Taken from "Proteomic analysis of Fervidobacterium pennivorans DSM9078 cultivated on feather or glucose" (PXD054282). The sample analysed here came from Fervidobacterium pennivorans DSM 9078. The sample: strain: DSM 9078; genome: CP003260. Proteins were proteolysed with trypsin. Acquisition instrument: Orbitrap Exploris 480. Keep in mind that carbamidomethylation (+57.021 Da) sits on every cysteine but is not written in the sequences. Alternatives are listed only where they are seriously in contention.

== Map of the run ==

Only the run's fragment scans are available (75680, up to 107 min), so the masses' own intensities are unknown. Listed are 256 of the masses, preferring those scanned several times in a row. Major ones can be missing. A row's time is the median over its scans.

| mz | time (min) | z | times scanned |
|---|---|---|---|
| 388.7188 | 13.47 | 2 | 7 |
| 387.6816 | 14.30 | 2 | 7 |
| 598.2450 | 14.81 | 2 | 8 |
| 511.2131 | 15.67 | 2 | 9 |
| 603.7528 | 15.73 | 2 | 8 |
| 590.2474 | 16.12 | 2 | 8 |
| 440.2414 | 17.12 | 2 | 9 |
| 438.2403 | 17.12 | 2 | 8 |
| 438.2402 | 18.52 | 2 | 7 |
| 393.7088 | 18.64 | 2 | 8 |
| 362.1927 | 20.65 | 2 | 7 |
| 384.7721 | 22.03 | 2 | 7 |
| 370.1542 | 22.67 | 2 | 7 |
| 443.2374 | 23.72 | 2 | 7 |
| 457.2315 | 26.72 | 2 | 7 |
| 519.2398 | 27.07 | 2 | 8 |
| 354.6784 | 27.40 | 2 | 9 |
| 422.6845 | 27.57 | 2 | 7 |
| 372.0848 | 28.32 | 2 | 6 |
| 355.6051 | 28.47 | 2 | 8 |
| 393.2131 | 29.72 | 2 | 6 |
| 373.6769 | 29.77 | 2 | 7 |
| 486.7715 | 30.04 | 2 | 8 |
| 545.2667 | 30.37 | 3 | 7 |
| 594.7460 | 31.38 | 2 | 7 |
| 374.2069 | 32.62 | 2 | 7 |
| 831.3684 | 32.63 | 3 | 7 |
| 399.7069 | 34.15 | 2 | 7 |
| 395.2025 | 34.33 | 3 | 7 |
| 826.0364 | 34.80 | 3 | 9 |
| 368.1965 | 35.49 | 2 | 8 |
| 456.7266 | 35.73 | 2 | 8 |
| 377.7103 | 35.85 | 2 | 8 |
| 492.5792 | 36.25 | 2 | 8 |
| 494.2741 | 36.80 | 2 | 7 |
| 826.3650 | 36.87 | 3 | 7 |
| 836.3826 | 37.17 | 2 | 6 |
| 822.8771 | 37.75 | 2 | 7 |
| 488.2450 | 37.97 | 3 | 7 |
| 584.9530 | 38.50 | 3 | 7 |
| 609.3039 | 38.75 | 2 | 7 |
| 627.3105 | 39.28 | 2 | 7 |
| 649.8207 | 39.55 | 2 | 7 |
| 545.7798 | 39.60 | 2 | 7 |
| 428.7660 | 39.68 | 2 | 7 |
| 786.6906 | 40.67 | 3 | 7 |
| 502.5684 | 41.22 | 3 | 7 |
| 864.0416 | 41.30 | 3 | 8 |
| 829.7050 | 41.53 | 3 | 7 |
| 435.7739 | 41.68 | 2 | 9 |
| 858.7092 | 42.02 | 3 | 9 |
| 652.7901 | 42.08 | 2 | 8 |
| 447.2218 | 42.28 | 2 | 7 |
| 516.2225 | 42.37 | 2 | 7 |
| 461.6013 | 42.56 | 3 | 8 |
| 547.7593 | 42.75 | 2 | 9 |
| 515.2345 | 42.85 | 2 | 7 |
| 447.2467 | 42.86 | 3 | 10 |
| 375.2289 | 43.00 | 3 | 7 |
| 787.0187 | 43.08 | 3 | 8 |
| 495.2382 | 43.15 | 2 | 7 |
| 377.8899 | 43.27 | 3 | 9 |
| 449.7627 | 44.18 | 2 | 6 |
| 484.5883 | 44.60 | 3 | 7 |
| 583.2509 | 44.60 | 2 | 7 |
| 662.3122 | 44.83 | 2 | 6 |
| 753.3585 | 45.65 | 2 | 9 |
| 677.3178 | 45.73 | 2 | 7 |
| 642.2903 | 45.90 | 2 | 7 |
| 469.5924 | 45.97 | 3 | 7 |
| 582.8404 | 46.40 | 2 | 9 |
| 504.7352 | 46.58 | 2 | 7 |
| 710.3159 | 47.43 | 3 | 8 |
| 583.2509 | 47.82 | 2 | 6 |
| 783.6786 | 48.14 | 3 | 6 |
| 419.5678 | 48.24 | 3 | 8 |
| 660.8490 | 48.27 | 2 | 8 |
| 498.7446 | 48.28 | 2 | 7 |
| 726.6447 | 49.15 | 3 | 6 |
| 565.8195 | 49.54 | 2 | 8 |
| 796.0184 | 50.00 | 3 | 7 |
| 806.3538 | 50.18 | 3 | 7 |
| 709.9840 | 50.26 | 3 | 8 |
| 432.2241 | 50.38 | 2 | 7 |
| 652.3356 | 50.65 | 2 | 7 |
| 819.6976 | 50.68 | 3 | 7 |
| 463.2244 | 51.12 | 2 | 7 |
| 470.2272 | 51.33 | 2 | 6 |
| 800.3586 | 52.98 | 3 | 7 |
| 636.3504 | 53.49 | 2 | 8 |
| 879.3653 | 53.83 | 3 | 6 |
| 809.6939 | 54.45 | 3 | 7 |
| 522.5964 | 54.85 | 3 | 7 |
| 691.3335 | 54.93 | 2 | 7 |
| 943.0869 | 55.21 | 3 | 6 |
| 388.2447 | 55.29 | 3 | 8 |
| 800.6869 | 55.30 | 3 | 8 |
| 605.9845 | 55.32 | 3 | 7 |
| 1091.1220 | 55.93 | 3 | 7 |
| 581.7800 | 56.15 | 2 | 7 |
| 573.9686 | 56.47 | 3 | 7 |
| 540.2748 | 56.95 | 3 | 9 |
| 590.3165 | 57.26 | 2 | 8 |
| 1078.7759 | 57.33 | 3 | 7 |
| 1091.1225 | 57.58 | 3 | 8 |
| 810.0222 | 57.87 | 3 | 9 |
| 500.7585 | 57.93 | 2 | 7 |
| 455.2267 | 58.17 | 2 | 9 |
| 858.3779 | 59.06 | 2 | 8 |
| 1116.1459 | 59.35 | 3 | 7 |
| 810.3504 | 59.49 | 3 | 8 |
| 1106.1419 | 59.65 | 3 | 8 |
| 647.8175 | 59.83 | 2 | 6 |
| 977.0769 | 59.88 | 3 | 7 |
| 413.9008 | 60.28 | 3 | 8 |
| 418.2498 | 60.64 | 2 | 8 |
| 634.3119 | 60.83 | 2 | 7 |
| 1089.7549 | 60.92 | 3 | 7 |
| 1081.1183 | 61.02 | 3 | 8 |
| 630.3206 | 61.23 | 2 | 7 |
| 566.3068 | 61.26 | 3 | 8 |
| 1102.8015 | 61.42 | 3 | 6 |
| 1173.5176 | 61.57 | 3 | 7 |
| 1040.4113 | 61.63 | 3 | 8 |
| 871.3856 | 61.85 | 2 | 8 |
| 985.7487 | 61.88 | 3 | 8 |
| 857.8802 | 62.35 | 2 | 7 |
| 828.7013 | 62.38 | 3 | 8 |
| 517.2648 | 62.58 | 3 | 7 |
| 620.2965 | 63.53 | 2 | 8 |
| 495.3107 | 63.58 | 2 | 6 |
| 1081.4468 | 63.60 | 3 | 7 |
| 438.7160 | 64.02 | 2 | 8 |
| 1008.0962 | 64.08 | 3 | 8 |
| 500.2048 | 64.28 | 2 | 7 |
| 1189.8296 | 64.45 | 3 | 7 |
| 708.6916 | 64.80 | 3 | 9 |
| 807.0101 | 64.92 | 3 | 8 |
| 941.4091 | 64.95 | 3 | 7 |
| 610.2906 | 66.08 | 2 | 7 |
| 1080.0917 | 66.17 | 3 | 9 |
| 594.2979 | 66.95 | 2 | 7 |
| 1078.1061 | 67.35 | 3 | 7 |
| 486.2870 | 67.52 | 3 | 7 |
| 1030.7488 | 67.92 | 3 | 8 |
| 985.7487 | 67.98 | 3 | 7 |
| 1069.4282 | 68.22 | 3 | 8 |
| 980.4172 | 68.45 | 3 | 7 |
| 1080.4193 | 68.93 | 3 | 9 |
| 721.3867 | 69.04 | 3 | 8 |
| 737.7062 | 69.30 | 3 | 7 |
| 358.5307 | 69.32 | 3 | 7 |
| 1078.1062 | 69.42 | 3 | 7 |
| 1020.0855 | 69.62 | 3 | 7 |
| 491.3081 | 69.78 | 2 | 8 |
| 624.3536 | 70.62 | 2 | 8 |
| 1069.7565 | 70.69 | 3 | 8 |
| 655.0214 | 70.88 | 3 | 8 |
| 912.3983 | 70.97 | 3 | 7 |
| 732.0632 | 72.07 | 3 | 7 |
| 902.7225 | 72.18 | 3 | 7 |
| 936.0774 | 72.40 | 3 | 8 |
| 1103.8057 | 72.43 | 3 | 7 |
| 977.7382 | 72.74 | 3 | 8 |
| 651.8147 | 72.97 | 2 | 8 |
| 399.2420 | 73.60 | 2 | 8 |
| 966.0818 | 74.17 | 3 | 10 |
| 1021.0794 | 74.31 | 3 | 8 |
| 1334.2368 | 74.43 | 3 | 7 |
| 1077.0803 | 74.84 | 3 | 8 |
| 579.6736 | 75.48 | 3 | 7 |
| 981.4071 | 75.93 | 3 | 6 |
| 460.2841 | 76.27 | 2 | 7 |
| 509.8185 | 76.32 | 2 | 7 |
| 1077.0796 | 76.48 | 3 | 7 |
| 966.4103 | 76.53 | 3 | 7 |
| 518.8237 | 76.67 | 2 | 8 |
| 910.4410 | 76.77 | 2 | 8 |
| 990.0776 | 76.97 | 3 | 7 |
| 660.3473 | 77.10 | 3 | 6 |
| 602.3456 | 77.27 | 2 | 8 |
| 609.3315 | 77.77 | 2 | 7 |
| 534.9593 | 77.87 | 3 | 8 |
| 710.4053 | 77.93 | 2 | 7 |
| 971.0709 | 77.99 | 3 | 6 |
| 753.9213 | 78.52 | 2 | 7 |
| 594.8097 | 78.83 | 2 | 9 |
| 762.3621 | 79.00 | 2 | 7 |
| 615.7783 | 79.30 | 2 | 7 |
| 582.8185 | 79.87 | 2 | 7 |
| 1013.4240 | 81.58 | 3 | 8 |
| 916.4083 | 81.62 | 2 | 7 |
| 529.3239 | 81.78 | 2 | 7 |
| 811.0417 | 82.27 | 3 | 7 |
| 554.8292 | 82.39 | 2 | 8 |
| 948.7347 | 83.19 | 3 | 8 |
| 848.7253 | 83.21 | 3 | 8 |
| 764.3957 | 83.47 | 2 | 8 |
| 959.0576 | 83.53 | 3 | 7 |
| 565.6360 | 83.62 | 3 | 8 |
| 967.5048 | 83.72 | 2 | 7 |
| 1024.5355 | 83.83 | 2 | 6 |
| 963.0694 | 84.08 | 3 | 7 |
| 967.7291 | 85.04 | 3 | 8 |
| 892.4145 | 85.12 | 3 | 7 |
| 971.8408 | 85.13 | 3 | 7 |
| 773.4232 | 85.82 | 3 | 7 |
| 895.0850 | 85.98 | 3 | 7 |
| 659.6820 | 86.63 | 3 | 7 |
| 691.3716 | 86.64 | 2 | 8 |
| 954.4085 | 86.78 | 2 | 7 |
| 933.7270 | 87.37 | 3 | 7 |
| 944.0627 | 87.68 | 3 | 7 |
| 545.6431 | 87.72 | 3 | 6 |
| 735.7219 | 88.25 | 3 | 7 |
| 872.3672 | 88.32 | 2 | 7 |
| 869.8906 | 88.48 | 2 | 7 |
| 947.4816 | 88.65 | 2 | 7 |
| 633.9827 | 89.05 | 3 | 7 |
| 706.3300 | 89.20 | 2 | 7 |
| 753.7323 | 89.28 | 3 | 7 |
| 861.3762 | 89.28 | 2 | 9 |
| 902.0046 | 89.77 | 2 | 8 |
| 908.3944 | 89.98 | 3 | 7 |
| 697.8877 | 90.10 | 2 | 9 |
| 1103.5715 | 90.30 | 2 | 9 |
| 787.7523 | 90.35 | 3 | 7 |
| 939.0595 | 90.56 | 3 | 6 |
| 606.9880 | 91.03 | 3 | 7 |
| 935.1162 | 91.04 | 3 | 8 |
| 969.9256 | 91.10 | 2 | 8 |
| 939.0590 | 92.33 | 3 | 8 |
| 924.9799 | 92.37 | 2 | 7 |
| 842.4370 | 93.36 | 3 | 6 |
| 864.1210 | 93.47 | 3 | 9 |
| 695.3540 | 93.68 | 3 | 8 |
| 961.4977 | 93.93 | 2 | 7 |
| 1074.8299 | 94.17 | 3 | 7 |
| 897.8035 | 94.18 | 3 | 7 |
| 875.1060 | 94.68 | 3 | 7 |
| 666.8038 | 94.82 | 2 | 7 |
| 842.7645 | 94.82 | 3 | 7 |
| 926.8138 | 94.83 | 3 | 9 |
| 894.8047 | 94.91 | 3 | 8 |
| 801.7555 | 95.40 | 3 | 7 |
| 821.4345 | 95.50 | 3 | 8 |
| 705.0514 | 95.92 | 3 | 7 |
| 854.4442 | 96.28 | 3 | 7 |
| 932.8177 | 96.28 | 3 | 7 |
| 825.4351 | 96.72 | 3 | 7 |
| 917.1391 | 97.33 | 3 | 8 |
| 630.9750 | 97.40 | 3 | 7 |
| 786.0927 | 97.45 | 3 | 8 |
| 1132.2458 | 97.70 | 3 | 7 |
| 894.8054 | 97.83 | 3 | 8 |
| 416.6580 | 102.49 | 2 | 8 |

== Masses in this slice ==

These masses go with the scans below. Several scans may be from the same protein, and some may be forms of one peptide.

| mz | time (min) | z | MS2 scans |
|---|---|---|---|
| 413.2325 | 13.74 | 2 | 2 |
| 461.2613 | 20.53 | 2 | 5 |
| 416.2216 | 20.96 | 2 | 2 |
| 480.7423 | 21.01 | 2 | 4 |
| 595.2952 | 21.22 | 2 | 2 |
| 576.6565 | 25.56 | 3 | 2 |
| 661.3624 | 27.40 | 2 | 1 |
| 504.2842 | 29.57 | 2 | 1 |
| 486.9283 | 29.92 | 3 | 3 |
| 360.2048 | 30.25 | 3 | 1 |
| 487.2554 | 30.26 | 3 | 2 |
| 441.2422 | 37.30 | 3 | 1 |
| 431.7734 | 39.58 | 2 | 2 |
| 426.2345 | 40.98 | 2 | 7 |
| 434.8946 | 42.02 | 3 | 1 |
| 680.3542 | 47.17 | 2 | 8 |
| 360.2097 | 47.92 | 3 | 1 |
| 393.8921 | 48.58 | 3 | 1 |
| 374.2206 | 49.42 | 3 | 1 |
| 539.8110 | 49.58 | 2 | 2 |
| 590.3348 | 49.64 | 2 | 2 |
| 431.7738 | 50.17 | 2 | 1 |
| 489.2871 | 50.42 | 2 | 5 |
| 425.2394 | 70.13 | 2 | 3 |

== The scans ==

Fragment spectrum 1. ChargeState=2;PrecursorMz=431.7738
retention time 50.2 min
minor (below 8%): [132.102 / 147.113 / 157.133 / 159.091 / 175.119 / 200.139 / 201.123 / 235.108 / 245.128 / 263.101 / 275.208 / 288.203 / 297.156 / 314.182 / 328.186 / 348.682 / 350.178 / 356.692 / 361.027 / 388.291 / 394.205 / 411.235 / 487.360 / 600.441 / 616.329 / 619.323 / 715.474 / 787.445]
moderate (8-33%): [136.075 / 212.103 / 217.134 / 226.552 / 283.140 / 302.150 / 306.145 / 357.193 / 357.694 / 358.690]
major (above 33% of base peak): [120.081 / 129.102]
Peptide candidates:
  FDIVIKK 0.95
From: Uncharacterized protein (Ferpe_1343, H9UD27)
Explained peaks: imm(F) at 120.08, y1-H2O+ at 129.10, y1+ at 147.11, a2+ at 235.11, b2+ at 263.10, y2+ at 275.21, internal DIV at 328.19, y3+ at 388.29, y4+ at 487.36, y5+ at 600.44, y6+ at 715.47

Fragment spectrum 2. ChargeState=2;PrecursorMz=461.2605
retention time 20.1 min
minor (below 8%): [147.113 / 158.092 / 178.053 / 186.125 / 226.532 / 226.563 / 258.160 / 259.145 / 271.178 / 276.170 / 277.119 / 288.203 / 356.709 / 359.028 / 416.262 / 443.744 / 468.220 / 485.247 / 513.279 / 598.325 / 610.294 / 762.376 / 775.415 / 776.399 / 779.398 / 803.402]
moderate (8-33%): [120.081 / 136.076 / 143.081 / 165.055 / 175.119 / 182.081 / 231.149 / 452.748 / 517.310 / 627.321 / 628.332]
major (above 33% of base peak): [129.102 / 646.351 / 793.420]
Peptide candidates:
  KFETQLR 0.99
From: Uncharacterized protein (Ferpe_1343, H9UD27)
Explained peaks: imm(F) at 120.08, y1-NH3+ at 158.09, y1+ at 175.12, b2-H2O+ at 258.16, b2-NH3+ at 259.15, y2-NH3+ at 271.18, b2+ at 276.17, internal FE at 277.12, y2+ at 288.20, y3+ at 416.26, prec-NH3++ at 452.75, y4+ at 517.31, y5+ at 646.35, y6-H2O+ at 775.42, y6-NH3+ at 776.40, y6+ at 793.42

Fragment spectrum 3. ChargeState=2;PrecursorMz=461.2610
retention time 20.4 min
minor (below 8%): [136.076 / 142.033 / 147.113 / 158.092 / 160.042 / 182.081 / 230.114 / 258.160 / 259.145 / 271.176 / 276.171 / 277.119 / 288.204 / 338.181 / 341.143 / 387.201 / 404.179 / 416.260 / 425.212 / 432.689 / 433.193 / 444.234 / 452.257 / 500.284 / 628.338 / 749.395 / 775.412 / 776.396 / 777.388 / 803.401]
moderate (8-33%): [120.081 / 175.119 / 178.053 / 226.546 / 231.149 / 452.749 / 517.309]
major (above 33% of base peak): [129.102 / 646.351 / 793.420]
The same precursor as scan 2 and at about the same time. The peaks in common include that scan's b2+, y1+, y2+, y3+, y4+, y5+ and y6+.
Peptide candidates:
  KFETQLR 0.99
From: Uncharacterized protein (Ferpe_1343, H9UD27)
Explained peaks: imm(F) at 120.08, y1-NH3+ at 158.09, y1+ at 175.12, internal TQ at 230.11, b2-H2O+ at 258.16, b2-NH3+ at 259.15, y2-NH3+ at 271.18, b2+ at 276.17, internal FE at 277.12, y2+ at 288.20, b3-H2O+ at 387.20, y3+ at 416.26, prec-H2O++ at 452.26, prec-NH3++ at 452.75, y4-NH3+ at 500.28, y4+ at 517.31, y5-H2O+ at 628.34, y5+ at 646.35, y6-H2O+ at 775.41, y6-NH3+ at 776.40, y6+ at 793.42

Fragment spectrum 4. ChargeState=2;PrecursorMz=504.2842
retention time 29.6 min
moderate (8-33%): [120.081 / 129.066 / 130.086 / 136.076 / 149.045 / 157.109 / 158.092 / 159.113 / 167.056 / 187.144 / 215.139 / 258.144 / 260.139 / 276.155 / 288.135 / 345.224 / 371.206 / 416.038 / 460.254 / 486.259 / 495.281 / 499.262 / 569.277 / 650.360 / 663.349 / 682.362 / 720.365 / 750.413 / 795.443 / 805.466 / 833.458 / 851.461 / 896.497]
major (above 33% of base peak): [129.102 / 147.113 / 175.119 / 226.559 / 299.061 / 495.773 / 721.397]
Peptide candidates:
  RTYIEGLR 0.99
From: Uncharacterized protein (Ferpe_1343, H9UD27)
Explained peaks: imm(Y) at 136.08, y1-H2O+ at 157.11, y1-NH3+ at 158.09, y1+ at 175.12, y3+ at 345.22, prec-H2O++ at 495.28, prec-NH3++ at 495.77, b5+ at 663.35, b6+ at 720.37, y6+ at 750.41, b7+ at 833.46, y7+ at 851.46

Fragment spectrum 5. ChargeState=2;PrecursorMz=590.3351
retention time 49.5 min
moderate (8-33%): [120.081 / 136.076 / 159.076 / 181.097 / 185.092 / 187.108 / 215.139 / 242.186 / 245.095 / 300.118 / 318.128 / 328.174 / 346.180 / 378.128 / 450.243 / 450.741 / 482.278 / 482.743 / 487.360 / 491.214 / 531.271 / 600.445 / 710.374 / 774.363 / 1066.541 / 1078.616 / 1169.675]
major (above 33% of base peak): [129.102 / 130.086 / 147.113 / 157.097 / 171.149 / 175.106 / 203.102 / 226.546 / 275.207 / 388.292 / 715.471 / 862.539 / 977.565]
Compared with scan 1, this peptide measures about 317.12 Da heavier. Shared peaks include that scan's y1+, y2+, y3+, y4+, y5+ and y6+.
Peptide candidates:
  TTDFDIVIKK 0.99
From: Uncharacterized protein (Ferpe_1343, H9UD27)
Explained peaks: imm(F) at 120.08, y1-H2O+ at 129.10, y1-NH3+ at 130.09, y1+ at 147.11, a2+ at 175.11, b2-H2O+ at 185.09, b2+ at 203.10, internal IK at 242.19, y2+ at 275.21, b3-H2O+ at 300.12, b3+ at 318.13, internal DFD at 378.13, y3+ at 388.29, y4+ at 487.36, internal DFDI at 491.21, y5+ at 600.45, y6+ at 715.47, b7-H2O+ at 774.36, y7+ at 862.54, y8+ at 977.57, y9+ at 1078.62

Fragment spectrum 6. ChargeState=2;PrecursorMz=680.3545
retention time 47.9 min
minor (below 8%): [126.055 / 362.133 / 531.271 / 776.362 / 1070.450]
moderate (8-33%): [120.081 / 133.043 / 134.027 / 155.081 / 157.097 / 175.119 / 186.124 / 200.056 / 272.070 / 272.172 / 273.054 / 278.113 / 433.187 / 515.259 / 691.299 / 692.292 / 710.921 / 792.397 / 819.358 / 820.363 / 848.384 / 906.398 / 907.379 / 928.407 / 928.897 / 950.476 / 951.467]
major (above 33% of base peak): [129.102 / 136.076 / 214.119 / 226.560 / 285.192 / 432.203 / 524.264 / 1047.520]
Peptide candidates:
  VGGVPGTGTFTNPR 0.99
From: Uncharacterized protein (Ferpe_1343, H9UD27)
Explained peaks: imm(F) at 120.08, a2+ at 129.10, internal PG at 155.08, b2+ at 157.10, y1+ at 175.12, a3+ at 186.12, b3+ at 214.12, y2+ at 272.17, y10-H2O++ at 515.26, y10++ at 524.26, y7+ at 792.40, y9+ at 950.48, y10+ at 1047.52

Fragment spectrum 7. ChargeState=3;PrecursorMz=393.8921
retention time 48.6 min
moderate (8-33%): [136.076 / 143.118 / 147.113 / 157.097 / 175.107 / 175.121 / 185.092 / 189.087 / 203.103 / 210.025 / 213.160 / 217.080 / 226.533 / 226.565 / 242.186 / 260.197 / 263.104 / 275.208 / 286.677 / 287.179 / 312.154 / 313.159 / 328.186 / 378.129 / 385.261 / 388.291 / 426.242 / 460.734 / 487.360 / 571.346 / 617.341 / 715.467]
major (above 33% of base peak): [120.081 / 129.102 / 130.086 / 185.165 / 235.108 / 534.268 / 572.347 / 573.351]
Same neutral mass as scan 5, at another charge. Shared peaks include scan 5's b2+, y1+, y2+, y3+, y4+ and y6+.
Peptide candidates:
  TTDFDIVIKK 0.99
From: Uncharacterized protein (Ferpe_1343, H9UD27)
Explained peaks: imm(F) at 120.08, y1-H2O+ at 129.10, y1-NH3+ at 130.09, y1+ at 147.11, a2+ at 175.11, b2-H2O+ at 185.09, b2+ at 203.10, y2+ at 275.21, internal DIV at 328.19, internal DFD at 378.13, y3+ at 388.29, y4+ at 487.36, y6+ at 715.47

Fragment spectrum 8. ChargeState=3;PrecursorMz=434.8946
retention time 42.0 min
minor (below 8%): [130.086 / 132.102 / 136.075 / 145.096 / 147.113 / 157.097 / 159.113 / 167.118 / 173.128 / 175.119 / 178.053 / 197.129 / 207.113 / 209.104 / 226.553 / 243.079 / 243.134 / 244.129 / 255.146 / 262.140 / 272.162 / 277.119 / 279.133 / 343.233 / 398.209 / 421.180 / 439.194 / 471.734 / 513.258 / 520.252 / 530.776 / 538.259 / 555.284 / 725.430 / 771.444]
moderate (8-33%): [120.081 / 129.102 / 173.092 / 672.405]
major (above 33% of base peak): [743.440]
Peptide candidates:
  HAETVKFETQL 0.99
From: Uncharacterized protein (Ferpe_1343, H9UD27)
Explained peaks: imm(F) at 120.08, y1+ at 132.10, b2+ at 209.10, y2-NH3+ at 243.13, b7-H2O++ at 398.21, b4-H2O+ at 421.18, b4+ at 439.19, b8++ at 471.73, b9-H2O++ at 513.26, b5-H2O+ at 520.25, b5+ at 538.26

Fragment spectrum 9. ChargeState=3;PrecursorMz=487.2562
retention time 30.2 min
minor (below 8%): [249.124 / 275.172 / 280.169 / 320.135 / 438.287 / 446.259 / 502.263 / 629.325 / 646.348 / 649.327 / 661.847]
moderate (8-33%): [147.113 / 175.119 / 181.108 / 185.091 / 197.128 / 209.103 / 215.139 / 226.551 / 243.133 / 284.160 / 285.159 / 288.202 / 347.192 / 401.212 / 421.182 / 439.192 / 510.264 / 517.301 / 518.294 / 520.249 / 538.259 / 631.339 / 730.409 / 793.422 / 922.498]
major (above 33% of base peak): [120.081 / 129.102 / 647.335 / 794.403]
Compared with scan 8, this peptide measures about 157.08 Da heavier. Shared peaks include that scan's b2+, b4+ and b5+.
Peptide candidates:
  HAETVKFETQ[Deamidated]LR 0.98
From: Uncharacterized protein (Ferpe_1343, H9UD27)
Explained peaks: imm(F) at 120.08, y1+ at 175.12, a2+ at 181.11, b2+ at 209.10, internal Q[Deamidated]L-CO at 215.14, internal Q[Deamidated]L at 243.13, y2+ at 288.20, b3-H2O+ at 320.14, b4-H2O+ at 421.18, b4+ at 439.19, a5+ at 510.26, y4+ at 518.29, b5-H2O+ at 520.25, b5+ at 538.26, y5-H2O+ at 629.33, y5+ at 647.34, b6-NH3+ at 649.33, y11++ at 661.85, y6+ at 794.40, y7+ at 922.50

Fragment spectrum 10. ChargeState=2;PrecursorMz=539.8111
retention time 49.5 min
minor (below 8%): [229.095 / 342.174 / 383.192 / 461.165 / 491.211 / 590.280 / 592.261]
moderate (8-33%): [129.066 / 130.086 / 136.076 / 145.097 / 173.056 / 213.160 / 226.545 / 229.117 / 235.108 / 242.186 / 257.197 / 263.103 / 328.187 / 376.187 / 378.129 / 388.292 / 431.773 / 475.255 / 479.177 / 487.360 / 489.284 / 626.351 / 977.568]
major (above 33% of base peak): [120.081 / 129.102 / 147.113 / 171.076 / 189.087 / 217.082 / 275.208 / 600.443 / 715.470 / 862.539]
Relative to scan 7, this peptide measures about 101.05 Da lighter. Shared peaks include that scan's y1+, y2+, y3+, y4+ and y6+.
Peptide candidates:
  TDFDIVIKK 0.99
From: Uncharacterized protein (Ferpe_1343, H9UD27)
Explained peaks: imm(F) at 120.08, y1-H2O+ at 129.10, y1-NH3+ at 130.09, y1+ at 147.11, a2+ at 189.09, internal IV at 213.16, b2+ at 217.08, internal DI at 229.12, internal DF-CO at 235.11, internal IK at 242.19, y2-H2O+ at 257.20, internal DF at 263.10, y2+ at 275.21, internal DIV at 328.19, internal FDI at 376.19, internal DFD at 378.13, y3+ at 388.29, y7++ at 431.77, b4-H2O+ at 461.17, internal FDIV at 475.26, b4+ at 479.18, y4+ at 487.36, y8++ at 489.28, internal DFDI at 491.21, b5+ at 592.26, y5+ at 600.44, y6+ at 715.47, y7+ at 862.54, y8+ at 977.57

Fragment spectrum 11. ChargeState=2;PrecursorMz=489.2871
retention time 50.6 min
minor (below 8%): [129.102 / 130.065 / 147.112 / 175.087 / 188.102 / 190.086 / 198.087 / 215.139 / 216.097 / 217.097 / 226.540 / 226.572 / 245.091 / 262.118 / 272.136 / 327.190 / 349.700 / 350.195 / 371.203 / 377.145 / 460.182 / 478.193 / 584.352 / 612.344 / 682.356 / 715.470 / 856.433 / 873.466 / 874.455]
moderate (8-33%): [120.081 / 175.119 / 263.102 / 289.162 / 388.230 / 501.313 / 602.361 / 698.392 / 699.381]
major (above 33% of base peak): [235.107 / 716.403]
Peptide candidates: unassigned

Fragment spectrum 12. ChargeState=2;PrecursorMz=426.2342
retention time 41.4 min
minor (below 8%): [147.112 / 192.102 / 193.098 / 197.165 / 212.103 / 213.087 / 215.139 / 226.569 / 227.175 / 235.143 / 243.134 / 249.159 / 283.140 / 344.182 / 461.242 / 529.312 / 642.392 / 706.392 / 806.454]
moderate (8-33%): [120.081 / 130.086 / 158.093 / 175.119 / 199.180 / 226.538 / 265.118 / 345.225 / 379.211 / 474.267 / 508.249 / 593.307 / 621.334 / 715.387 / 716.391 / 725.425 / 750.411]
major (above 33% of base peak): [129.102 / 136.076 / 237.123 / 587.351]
Relative to scan 4, this peptide measures about 156.10 Da lighter. Shared peaks include scan 4's y1+, y3+ and y6+.
Peptide candidates:
  TYIEGLR 0.99
From: Uncharacterized protein (Ferpe_1343, H9UD27)
Explained peaks: imm(Y) at 136.08, y1-NH3+ at 158.09, y1+ at 175.12, internal IE-CO at 215.14, a2+ at 237.12, internal IE at 243.13, b2+ at 265.12, y3+ at 345.23, y4+ at 474.27, y5+ at 587.35, y6+ at 750.41
Likely co-fragmented peptide: KLLDGKLEGFR (3+, m/z 425.92): y3+ at 379.21, y4+ at 508.25, y5+ at 621.33, y7+ at 806.45

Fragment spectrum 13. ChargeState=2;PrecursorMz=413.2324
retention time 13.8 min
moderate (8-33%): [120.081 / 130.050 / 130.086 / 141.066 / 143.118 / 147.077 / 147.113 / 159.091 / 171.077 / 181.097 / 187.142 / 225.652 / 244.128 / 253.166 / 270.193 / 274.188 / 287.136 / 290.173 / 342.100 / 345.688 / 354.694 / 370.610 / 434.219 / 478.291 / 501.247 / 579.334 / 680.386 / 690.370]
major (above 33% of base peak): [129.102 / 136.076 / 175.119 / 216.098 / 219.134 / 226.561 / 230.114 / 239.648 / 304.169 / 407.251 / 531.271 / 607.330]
Peptide candidates:
  LRHAETV 0.90
From: Uncharacterized protein (Ferpe_1343, H9UD27)
Explained peaks: y2+ at 219.13, b4++ at 239.65, b2-NH3+ at 253.17, b2+ at 270.19, b5++ at 304.17, b6-H2O++ at 345.69, b6++ at 354.69, b3+ at 407.25, b4+ at 478.29, a5+ at 579.33, b5+ at 607.33, b6-H2O+ at 690.37

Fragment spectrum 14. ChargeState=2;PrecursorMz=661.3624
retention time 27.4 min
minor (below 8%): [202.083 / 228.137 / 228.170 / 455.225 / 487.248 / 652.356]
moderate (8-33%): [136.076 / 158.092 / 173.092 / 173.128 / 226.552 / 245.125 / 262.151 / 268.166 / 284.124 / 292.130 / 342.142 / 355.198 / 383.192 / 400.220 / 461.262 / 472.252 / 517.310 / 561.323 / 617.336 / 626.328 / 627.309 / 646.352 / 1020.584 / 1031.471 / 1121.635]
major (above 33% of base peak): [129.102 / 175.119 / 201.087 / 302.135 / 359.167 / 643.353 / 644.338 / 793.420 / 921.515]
Compared with scan 3, this peptide measures about 400.20 Da heavier. The peaks in common include that scan's y1+, y4+, y5+ and y6+.
Peptide candidates:
  AETVKFETQLR 0.99
From: Uncharacterized protein (Ferpe_1343, H9UD27)
Explained peaks: y1-NH3+ at 158.09, a2+ at 173.09, y1+ at 175.12, b2+ at 201.09, internal VK at 228.17, b3-H2O+ at 284.12, b3+ at 302.14, b4-H2O+ at 383.19, y7++ at 461.26, y4+ at 517.31, y9++ at 561.32, y5+ at 646.35, prec-H2O++ at 652.36, y6+ at 793.42, y7+ at 921.52, y8+ at 1020.58, y9+ at 1121.64

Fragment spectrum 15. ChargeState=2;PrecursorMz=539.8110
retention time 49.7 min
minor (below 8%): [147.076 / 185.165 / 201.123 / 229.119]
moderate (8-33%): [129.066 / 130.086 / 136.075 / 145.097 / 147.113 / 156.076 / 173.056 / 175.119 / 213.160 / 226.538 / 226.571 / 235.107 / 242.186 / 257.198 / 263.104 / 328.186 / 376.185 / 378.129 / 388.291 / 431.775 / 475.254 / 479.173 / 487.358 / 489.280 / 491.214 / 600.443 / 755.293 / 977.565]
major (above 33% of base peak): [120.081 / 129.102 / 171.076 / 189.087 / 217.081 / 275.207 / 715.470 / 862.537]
Same precursor as scan 10 and at about the same time. Recurring here: that scan's y2+, y3+, y4+, y5+, y6+, y7+, y7++ and y8+.
Peptide candidates:
  TDFDIVIKK 0.99
From: Uncharacterized protein (Ferpe_1343, H9UD27)
Explained peaks: imm(F) at 120.08, y1-H2O+ at 129.10, y1-NH3+ at 130.09, y1+ at 147.11, internal IV-CO at 185.17, a2+ at 189.09, internal DI-CO at 201.12, internal IV at 213.16, b2+ at 217.08, internal DI at 229.12, internal DF-CO at 235.11, internal IK at 242.19, y2-H2O+ at 257.20, internal DF at 263.10, y2+ at 275.21, internal DIV at 328.19, internal FDI at 376.19, internal DFD at 378.13, y3+ at 388.29, y7++ at 431.78, internal FDIV at 475.25, b4+ at 479.17, y4+ at 487.36, internal DFDI at 491.21, y5+ at 600.44, y6+ at 715.47, y7+ at 862.54, y8+ at 977.57

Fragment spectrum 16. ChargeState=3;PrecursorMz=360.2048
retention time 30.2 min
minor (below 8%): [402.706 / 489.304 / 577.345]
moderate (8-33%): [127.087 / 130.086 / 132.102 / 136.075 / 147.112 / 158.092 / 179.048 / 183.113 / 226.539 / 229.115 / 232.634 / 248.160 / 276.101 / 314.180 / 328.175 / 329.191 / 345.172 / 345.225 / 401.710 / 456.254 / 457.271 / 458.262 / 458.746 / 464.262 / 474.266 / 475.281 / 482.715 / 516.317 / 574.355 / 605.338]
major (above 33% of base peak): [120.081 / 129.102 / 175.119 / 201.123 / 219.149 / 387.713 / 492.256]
Relative to scan 12, this peptide measures about 227.14 Da heavier. The peaks in common include that scan's y1+, y3+ and y4+. Shifted by that mass: that scan's b2+ to 492.26 (b4+ here).
Peptide candidates:
  ARTYIEGLR 0.99
From: Uncharacterized protein (Ferpe_1343, H9UD27)
Explained peaks: imm(Y) at 136.08, y1-NH3+ at 158.09, y1+ at 175.12, b3+ at 329.19, y3+ at 345.23, y4-H2O+ at 456.25, a4+ at 464.26, y4+ at 474.27, b4+ at 492.26, a5+ at 577.35, b5+ at 605.34

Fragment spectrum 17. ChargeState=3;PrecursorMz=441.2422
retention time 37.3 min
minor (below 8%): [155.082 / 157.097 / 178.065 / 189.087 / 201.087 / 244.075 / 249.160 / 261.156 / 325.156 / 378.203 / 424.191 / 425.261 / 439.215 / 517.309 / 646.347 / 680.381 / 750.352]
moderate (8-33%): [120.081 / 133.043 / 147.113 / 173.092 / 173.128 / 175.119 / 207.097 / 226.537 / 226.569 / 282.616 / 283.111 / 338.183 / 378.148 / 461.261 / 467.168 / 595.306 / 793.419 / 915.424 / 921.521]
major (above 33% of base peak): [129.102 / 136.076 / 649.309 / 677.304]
The same neutral mass as scan 14, in a different charge state, but 10 min later. The peaks in common include that scan's b2+, y1+, y4+, y5+, y6+, y7+ and y7++.
Peptide candidates:
  AETVKFETQLR 0.99
From: Uncharacterized protein (Ferpe_1343, H9UD27)
Explained peaks: imm(F) at 120.08, a2+ at 173.09, y1+ at 175.12, b2+ at 201.09, y7++ at 461.26, y4+ at 517.31, y5+ at 646.35, y6+ at 793.42, y7+ at 921.52

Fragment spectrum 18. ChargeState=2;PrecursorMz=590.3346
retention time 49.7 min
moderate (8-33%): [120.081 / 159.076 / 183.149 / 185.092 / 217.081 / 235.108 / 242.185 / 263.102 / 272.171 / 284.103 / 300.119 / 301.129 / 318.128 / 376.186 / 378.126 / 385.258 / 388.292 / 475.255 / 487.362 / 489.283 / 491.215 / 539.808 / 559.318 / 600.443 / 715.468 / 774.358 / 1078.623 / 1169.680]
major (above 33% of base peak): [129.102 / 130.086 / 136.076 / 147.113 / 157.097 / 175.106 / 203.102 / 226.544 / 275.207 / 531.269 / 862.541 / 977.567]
The same neutral mass as scan 7, in a different charge state. Recurring here: that scan's b2+, y1+, y2+, y3+, y4+ and y6+.
Peptide candidates:
  TTDFDIVIKK 0.99
From: Uncharacterized protein (Ferpe_1343, H9UD27)
Explained peaks: imm(F) at 120.08, y1-H2O+ at 129.10, y1-NH3+ at 130.09, y1+ at 147.11, a2+ at 175.11, b2-H2O+ at 185.09, b2+ at 203.10, internal TD at 217.08, internal DF-CO at 235.11, internal IK at 242.19, internal DF at 263.10, y2+ at 275.21, b3-H2O+ at 300.12, b3+ at 318.13, internal FDI at 376.19, internal DFD at 378.13, y3+ at 388.29, internal FDIV at 475.26, y4+ at 487.36, y8++ at 489.28, internal DFDI at 491.22, y9++ at 539.81, y5+ at 600.44, y6+ at 715.47, b7-H2O+ at 774.36, y7+ at 862.54, y8+ at 977.57, y9+ at 1078.62

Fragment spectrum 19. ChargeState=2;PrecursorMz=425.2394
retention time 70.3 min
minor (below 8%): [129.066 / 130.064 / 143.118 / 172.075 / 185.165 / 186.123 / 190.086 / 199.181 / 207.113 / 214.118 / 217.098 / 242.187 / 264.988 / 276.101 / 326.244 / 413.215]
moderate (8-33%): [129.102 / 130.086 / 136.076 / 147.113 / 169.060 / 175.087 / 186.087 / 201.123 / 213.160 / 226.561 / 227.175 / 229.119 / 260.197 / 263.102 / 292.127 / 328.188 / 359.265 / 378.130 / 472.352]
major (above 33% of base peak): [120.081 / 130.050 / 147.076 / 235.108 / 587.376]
Peptide candidates:
  DFDIVIK 0.98
From: Uncharacterized protein (Ferpe_1343, H9UD27)
Explained peaks: imm(F) at 120.08, y1-H2O+ at 129.10, y1-NH3+ at 130.09, y1+ at 147.11, internal IV-CO at 185.17, internal DI-CO at 201.12, internal IV at 213.16, internal DI at 229.12, a2+ at 235.11, y2-H2O+ at 242.19, y2+ at 260.20, b2+ at 263.10, internal IVI at 326.24, internal DIV at 328.19, y3+ at 359.27, b3+ at 378.13, y4+ at 472.35, y5+ at 587.38

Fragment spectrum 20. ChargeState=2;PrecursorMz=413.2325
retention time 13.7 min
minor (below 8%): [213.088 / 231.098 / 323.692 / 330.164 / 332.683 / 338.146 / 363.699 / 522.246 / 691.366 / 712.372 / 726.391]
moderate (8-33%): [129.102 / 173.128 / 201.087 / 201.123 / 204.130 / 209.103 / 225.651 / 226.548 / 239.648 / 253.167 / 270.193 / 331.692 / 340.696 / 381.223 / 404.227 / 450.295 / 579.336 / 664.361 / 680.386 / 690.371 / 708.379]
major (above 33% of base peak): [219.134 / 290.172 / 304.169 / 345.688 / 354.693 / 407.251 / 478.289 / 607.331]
Same precursor as scan 13 and at about the same time. Recurring here: that scan's b2+, b3+, b4+, b4++, b5+, b5++, b6++ and y2+.
Peptide candidates:
  LRHAETV 0.99
From: Uncharacterized protein (Ferpe_1343, H9UD27)
Explained peaks: internal AE at 201.09, y2-H2O+ at 201.12, internal HA at 209.10, internal ET-H2O at 213.09, y2+ at 219.13, internal ET at 231.10, b4++ at 239.65, b2-NH3+ at 253.17, b2+ at 270.19, b5++ at 304.17, y3-H2O+ at 330.16, internal HAE at 338.15, b6-H2O++ at 345.69, b6++ at 354.69, prec-H2O++ at 404.23, b3+ at 407.25, a4+ at 450.30, b4+ at 478.29, a5+ at 579.34, b5+ at 607.33, a6+ at 680.39, b6-H2O+ at 690.37, b6+ at 708.38, y6+ at 712.37

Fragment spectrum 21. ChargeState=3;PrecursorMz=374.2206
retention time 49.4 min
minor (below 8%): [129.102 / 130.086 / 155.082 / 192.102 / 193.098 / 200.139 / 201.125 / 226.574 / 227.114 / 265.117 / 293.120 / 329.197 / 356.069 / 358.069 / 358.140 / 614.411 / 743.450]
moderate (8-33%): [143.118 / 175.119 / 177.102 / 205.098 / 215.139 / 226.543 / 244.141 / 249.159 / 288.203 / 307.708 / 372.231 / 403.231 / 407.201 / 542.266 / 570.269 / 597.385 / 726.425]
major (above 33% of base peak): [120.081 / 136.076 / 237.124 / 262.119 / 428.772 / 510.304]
Compared with scan 12, this peptide measures about 269.19 Da heavier. Shared peaks include that scan's b2+ and y1+. Moved by the same mass: that scan's y3+ to 614.41 (y5+ here), y4+ to 743.45 (y6+ here).
Peptide candidates:
  TYIEGLRLR 0.99
From: Uncharacterized protein (Ferpe_1343, H9UD27)
Explained peaks: imm(Y) at 136.08, y1+ at 175.12, a2+ at 237.12, b2+ at 265.12, y2+ at 288.20, y5++ at 307.71, y6++ at 372.23, y7++ at 428.77, y8++ at 510.30, y5-NH3+ at 597.39, y5+ at 614.41, y6-NH3+ at 726.43, y6+ at 743.45

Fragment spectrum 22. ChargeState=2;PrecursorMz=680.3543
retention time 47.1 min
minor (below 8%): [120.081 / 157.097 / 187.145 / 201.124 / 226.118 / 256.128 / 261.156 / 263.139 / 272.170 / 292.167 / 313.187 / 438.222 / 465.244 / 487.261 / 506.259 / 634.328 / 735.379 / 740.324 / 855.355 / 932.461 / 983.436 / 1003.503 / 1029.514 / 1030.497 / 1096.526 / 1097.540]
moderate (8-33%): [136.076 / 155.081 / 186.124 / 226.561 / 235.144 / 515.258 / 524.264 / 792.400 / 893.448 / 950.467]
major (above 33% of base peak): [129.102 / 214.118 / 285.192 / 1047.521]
The same precursor as scan 6. Shared peaks include that scan's b2+, b3+, y2+, y7+, y9+, y10+ and y10++.
Peptide candidates:
  VGGVPGTGTFTNPR 0.99
From: Uncharacterized protein (Ferpe_1343, H9UD27)
Explained peaks: imm(F) at 120.08, a2+ at 129.10, internal PG at 155.08, b2+ at 157.10, a3+ at 186.12, b3+ at 214.12, internal PGT at 256.13, y2+ at 272.17, a4+ at 285.19, b4+ at 313.19, y8-H2O++ at 438.22, y4+ at 487.26, y10-H2O++ at 515.26, y10++ at 524.26, y5+ at 634.33, y6+ at 735.38, y7+ at 792.40, y8+ at 893.45, y9-H2O+ at 932.46, y9+ at 950.47, y10-H2O+ at 1029.51, y10-NH3+ at 1030.50, y10+ at 1047.52

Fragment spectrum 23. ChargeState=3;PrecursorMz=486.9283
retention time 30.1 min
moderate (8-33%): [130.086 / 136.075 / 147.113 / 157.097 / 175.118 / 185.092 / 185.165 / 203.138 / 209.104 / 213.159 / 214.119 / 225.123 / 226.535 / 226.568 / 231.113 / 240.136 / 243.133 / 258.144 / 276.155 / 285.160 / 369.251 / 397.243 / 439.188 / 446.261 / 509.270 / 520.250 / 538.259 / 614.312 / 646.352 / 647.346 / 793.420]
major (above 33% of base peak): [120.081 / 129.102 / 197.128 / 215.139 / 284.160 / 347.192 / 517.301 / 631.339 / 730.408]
Compared with scan 9, this peptide measures about 0.98 Da lighter. Shared peaks include scan 9's b2+, b4+, b5+ and y1+. Moved by the same mass: that scan's y4+ to 517.30, y5+ to 646.35, y6+ to 793.42.
Peptide candidates:
  HAETVKFETQLR 0.99
From: Uncharacterized protein (Ferpe_1343, H9UD27)
Explained peaks: imm(F) at 120.08, y1+ at 175.12, b2+ at 209.10, b4+ at 439.19, y4+ at 517.30, b5-H2O+ at 520.25, b5+ at 538.26, y5+ at 646.35, y6+ at 793.42
Likely co-fragmented peptide: ELVNAVAEK (2+, m/z 486.77): y1+ at 147.11, b2+ at 243.13, y2+ at 276.16, y3+ at 347.19, y4+ at 446.26, y6+ at 631.34, y7+ at 730.41

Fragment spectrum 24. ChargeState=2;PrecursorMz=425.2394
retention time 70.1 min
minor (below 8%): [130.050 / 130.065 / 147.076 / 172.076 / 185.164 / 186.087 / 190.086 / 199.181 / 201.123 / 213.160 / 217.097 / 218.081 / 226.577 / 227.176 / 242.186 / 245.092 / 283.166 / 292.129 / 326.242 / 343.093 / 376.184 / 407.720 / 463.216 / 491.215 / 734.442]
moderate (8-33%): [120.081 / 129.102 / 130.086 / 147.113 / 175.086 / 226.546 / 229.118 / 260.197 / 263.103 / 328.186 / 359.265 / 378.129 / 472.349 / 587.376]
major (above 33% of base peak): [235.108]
Same precursor as scan 19 and at about the same time. The peaks in common include scan 19's b2+, b3+, y1+, y2+, y3+, y4+ and y5+.
Peptide candidates:
  DFDIVIK 0.99
From: Uncharacterized protein (Ferpe_1343, H9UD27)
Explained peaks: imm(F) at 120.08, y1-H2O+ at 129.10, y1-NH3+ at 130.09, y1+ at 147.11, internal IV-CO at 185.16, internal DI-CO at 201.12, internal IV at 213.16, internal DI at 229.12, a2+ at 235.11, y2-H2O+ at 242.19, b2-H2O+ at 245.09, y2+ at 260.20, b2+ at 263.10, internal IVI at 326.24, internal DIV at 328.19, y3+ at 359.27, internal FDI at 376.18, b3+ at 378.13, a4+ at 463.22, y4+ at 472.35, b4+ at 491.22, y5+ at 587.38, y6+ at 734.44

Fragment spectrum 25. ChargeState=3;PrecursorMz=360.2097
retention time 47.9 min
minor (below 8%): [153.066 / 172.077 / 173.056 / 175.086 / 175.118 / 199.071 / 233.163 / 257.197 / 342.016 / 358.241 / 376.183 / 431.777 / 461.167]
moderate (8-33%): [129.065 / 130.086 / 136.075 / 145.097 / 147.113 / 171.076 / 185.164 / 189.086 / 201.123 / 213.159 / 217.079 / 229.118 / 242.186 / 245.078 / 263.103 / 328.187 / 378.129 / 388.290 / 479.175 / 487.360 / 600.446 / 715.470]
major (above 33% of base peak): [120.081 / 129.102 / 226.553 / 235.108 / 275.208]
Same neutral mass as scan 15, in a different charge state, but 2 min earlier. Recurring here: scan 15's b4+, y1+, y2+, y3+, y4+, y5+, y6+ and y7++.
Peptide candidates:
  TDFDIVIKK 0.99
From: Uncharacterized protein (Ferpe_1343, H9UD27)
Explained peaks: imm(F) at 120.08, y1-H2O+ at 129.10, y1-NH3+ at 130.09, y1+ at 147.11, internal IV-CO at 185.16, a2+ at 189.09, b2-H2O+ at 199.07, internal DI-CO at 201.12, internal IV at 213.16, b2+ at 217.08, internal DI at 229.12, internal DF-CO at 235.11, internal IK at 242.19, y2-H2O+ at 257.20, internal DF at 263.10, y2+ at 275.21, internal DIV at 328.19, y6++ at 358.24, internal DFD at 378.13, y3+ at 388.29, y7++ at 431.78, b4-H2O+ at 461.17, b4+ at 479.18, y4+ at 487.36, y5+ at 600.45, y6+ at 715.47

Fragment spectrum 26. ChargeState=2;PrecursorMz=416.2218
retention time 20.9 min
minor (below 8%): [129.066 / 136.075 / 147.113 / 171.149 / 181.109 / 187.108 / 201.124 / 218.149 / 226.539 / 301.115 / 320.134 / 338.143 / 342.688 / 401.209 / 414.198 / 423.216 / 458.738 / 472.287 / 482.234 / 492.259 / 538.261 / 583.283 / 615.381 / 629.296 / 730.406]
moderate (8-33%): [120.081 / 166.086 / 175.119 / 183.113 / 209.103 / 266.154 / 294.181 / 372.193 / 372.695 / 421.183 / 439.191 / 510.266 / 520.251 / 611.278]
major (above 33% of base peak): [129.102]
Against scan 8, this peptide measures about 471.23 Da lighter. Recurring here: that scan's b2+, b4+ and b5+.
Peptide candidates:
  HAETVKF 0.98
From: Uncharacterized protein (Ferpe_1343, H9UD27)
Explained peaks: imm(F) at 120.08, y1+ at 166.09, a2+ at 181.11, b2+ at 209.10, y2+ at 294.18, b3-H2O+ at 320.13, b3+ at 338.14, b4-H2O+ at 421.18, b4+ at 439.19, a5+ at 510.27, b5-H2O+ at 520.25, b5+ at 538.26

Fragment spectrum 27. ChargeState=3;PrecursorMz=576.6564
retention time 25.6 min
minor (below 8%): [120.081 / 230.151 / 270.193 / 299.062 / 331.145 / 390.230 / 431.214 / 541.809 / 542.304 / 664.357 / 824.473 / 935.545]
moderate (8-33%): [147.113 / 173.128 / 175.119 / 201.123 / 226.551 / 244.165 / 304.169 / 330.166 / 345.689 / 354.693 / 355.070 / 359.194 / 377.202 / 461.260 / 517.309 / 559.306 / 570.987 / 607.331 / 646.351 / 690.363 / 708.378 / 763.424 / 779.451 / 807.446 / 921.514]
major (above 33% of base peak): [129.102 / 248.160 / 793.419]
Relative to scan 23, the neutral mass is about 269.18 Da heavier. Shared peaks include that scan's y1+, y4+, y5+ and y6+. Shifted by that mass: scan 23's b4+ to 708.38 (b6+ here), b5+ to 807.45 (b7+ here).
Peptide candidates:
  LRHAETVKFETQLR 0.99
From: Uncharacterized protein (Ferpe_1343, H9UD27)
Explained peaks: imm(F) at 120.08, internal TV-CO at 173.13, y1+ at 175.12, internal TV at 201.12, b2+ at 270.19, b5++ at 304.17, internal ETV at 330.17, b6-H2O++ at 345.69, b6++ at 354.69, y7++ at 461.26, y4+ at 517.31, b9++ at 541.81, b5+ at 607.33, y5+ at 646.35, b6-H2O+ at 690.36, b6+ at 708.38, a7+ at 779.45, y6+ at 793.42, b7+ at 807.45, y7+ at 921.51, b8+ at 935.55

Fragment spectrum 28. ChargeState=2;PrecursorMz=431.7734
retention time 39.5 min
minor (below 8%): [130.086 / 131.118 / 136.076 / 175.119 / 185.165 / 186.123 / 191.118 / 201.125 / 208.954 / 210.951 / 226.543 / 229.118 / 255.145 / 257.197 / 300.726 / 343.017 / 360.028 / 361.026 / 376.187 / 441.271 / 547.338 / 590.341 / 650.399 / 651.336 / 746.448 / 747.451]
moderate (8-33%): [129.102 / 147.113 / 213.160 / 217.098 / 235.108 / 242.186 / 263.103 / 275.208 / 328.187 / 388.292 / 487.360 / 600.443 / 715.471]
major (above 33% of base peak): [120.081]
The same precursor as scan 1, but 11 min earlier. The peaks in common include that scan's b2+, y1+, y2+, y3+, y4+, y5+ and y6+.
Peptide candidates:
  FDIVIKK 0.99
From: Uncharacterized protein (Ferpe_1343, H9UD27)
Explained peaks: imm(F) at 120.08, y1-H2O+ at 129.10, y1-NH3+ at 130.09, y1+ at 147.11, internal IV-CO at 185.17, internal DI-CO at 201.13, internal IV at 213.16, internal DI at 229.12, a2+ at 235.11, internal IK at 242.19, y2-H2O+ at 257.20, b2+ at 263.10, y2+ at 275.21, y5++ at 300.73, internal DIV at 328.19, b3+ at 376.19, y3+ at 388.29, internal DIVI at 441.27, y4+ at 487.36, y5+ at 600.44, y6+ at 715.47

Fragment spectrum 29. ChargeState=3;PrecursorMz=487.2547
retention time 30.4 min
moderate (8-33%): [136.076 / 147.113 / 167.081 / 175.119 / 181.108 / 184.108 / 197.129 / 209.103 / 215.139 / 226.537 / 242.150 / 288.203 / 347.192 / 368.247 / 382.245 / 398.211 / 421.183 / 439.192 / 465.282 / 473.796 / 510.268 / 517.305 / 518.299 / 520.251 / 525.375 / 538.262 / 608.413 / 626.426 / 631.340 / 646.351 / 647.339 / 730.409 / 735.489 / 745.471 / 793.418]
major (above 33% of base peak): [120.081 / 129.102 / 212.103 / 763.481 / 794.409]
Same precursor as scan 9 and at about the same time. Shared peaks include that scan's b2+, b4+, b5+, y1+, y2+, y4+, y5+ and y6+.
Peptide candidates:
  HAETVKFETQ[Deamidated]LR 0.90
From: Uncharacterized protein (Ferpe_1343, H9UD27)
Explained peaks: imm(F) at 120.08, y1+ at 175.12, a2+ at 181.11, b2+ at 209.10, y2+ at 288.20, b7-H2O++ at 398.21, b4-H2O+ at 421.18, b4+ at 439.19, a5+ at 510.27, y4+ at 518.30, b5-H2O+ at 520.25, b5+ at 538.26, y5+ at 647.34, y6+ at 794.41

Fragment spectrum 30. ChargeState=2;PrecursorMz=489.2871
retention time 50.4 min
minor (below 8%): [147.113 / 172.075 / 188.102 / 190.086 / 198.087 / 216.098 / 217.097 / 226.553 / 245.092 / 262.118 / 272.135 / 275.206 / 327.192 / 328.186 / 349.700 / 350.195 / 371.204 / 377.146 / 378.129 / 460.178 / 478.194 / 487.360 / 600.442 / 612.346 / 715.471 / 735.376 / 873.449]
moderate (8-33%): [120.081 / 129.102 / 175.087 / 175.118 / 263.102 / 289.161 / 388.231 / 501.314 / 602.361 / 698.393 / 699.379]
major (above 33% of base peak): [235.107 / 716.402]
Relative to scan 25, this peptide measures about 101.05 Da lighter. Shared peaks include scan 25's y1+, y2+, y4+, y5+ and y6+. Moved by the same mass: scan 25's b4+ to 378.13 (b3+ here).
Peptide candidates:
  DFDIVIKK 0.75
  none of these 0.25
From: Uncharacterized protein (Ferpe_1343, H9UD27), if the peptide is right
Explained peaks: imm(F) at 120.08, y1-H2O+ at 129.10, y1+ at 147.11, a2+ at 235.11, b2-H2O+ at 245.09, b2+ at 263.10, y2+ at 275.21, internal DIV at 328.19, b3+ at 378.13, y4+ at 487.36, y5+ at 600.44, y6+ at 715.47

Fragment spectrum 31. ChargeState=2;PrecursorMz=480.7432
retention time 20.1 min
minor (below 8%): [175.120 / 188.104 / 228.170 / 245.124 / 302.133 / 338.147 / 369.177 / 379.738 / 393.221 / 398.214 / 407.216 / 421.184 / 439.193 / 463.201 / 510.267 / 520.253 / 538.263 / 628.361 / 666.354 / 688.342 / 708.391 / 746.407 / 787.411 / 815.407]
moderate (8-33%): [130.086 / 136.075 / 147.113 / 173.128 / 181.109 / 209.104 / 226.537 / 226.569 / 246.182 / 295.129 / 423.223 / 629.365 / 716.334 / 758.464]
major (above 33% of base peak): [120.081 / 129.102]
Relative to scan 26, the neutral mass is about 129.04 Da heavier. Shared peaks include scan 26's b2+, b3+, b4+ and b5+. Shifted by that mass: scan 26's y1+ to 295.13 (y2+ here), y2+ to 423.22 (y3+ here).
Peptide candidates:
  HAETVKFE 0.99
From: Uncharacterized protein (Ferpe_1343, H9UD27)
Explained peaks: imm(F) at 120.08, a2+ at 181.11, b2+ at 209.10, y2+ at 295.13, internal AET at 302.13, b3+ at 338.15, b7-H2O++ at 398.21, b7++ at 407.22, b4-H2O+ at 421.18, y3+ at 423.22, b4+ at 439.19, a5+ at 510.27, b5-H2O+ at 520.25, b5+ at 538.26, b6+ at 666.35

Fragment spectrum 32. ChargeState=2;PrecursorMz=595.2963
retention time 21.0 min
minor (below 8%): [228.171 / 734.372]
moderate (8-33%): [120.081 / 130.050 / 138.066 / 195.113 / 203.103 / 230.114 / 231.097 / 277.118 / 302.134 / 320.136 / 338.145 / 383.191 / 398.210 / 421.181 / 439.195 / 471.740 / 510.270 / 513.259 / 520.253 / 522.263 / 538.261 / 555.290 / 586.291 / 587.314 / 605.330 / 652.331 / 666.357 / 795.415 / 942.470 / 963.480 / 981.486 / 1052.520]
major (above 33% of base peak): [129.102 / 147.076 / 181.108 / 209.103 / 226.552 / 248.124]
Compared with scan 8, this peptide measures about 113.08 Da lighter. Shared peaks include scan 8's b2+, b4+, b5+ and b8++.
Peptide candidates:
  HAETVKFETQ 0.99
From: Uncharacterized protein (Ferpe_1343, H9UD27)
Explained peaks: imm(F) at 120.08, y1-NH3+ at 130.05, y1+ at 147.08, a2+ at 181.11, b2+ at 209.10, internal VK at 228.17, y2-H2O+ at 230.11, y2-NH3+ at 231.10, y2+ at 248.12, internal FE at 277.12, internal AET at 302.13, b3-H2O+ at 320.14, b3+ at 338.15, b7-H2O++ at 398.21, b4-H2O+ at 421.18, b4+ at 439.20, b8++ at 471.74, a5+ at 510.27, b9-H2O++ at 513.26, b5-H2O+ at 520.25, b9++ at 522.26, b5+ at 538.26, prec-H2O++ at 586.29, y5+ at 652.33, b6+ at 666.36, y6-NH3+ at 734.37, b7-H2O+ at 795.42, b8+ at 942.47, y8-H2O+ at 963.48, y8+ at 981.49, y9+ at 1052.52

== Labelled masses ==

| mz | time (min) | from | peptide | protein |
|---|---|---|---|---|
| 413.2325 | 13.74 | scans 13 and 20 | LRHAETV | Uncharacterized protein (H9UD27) |
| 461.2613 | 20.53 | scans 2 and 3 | KFETQLR | Uncharacterized protein (H9UD27) |
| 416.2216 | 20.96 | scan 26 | HAETVKF | Uncharacterized protein (H9UD27) |
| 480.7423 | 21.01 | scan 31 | HAETVKFE | Uncharacterized protein (H9UD27) |
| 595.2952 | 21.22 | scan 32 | HAETVKFETQ | Uncharacterized protein (H9UD27) |
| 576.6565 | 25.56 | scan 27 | LRHAETVKFETQLR | Uncharacterized protein (H9UD27) |
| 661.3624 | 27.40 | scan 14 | AETVKFETQLR | Uncharacterized protein (H9UD27) |
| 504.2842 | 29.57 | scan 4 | RTYIEGLR | Uncharacterized protein (H9UD27) |
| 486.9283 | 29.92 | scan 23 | HAETVKFETQLR | Uncharacterized protein (H9UD27) |
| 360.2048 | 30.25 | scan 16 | ARTYIEGLR | Uncharacterized protein (H9UD27) |
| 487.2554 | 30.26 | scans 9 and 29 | HAETVKFETQ[Deamidated]LR | Uncharacterized protein (H9UD27) |
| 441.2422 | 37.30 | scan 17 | AETVKFETQLR | Uncharacterized protein (H9UD27) |
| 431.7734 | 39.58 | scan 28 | FDIVIKK | Uncharacterized protein (H9UD27) |
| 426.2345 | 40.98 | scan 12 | TYIEGLR | Uncharacterized protein (H9UD27) |
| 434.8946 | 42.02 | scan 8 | HAETVKFETQL | Uncharacterized protein (H9UD27) |
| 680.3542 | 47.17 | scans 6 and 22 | VGGVPGTGTFTNPR | Uncharacterized protein (H9UD27) |
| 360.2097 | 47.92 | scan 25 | TDFDIVIKK | Uncharacterized protein (H9UD27) |
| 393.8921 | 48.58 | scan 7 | TTDFDIVIKK | Uncharacterized protein (H9UD27) |
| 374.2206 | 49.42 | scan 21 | TYIEGLRLR | Uncharacterized protein (H9UD27) |
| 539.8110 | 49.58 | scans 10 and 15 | TDFDIVIKK | Uncharacterized protein (H9UD27) |
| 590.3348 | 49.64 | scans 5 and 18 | TTDFDIVIKK | Uncharacterized protein (H9UD27) |
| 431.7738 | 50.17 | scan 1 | FDIVIKK | Uncharacterized protein (H9UD27) |
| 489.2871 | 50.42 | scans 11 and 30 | DFDIVIKK (uncertain) | Uncharacterized protein (H9UD27), if the peptide is right |
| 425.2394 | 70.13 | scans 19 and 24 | DFDIVIK | Uncharacterized protein (H9UD27) |

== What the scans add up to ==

- Scans 1, 2, 3, 4, 5, 6, 7, 8, 9, 10, 12, 13, 14, 15, 16, 17, 18, 19, 20, 21, 22, 23, 24, 25, 26, 27, 28, 29, 31 and 32: 18 peptides of Uncharacterized protein (Ferpe_1343, H9UD27). These scans cover residues 357-366, 370-392 and 450-463 of its 804 residues. Scan 30 may belong here too.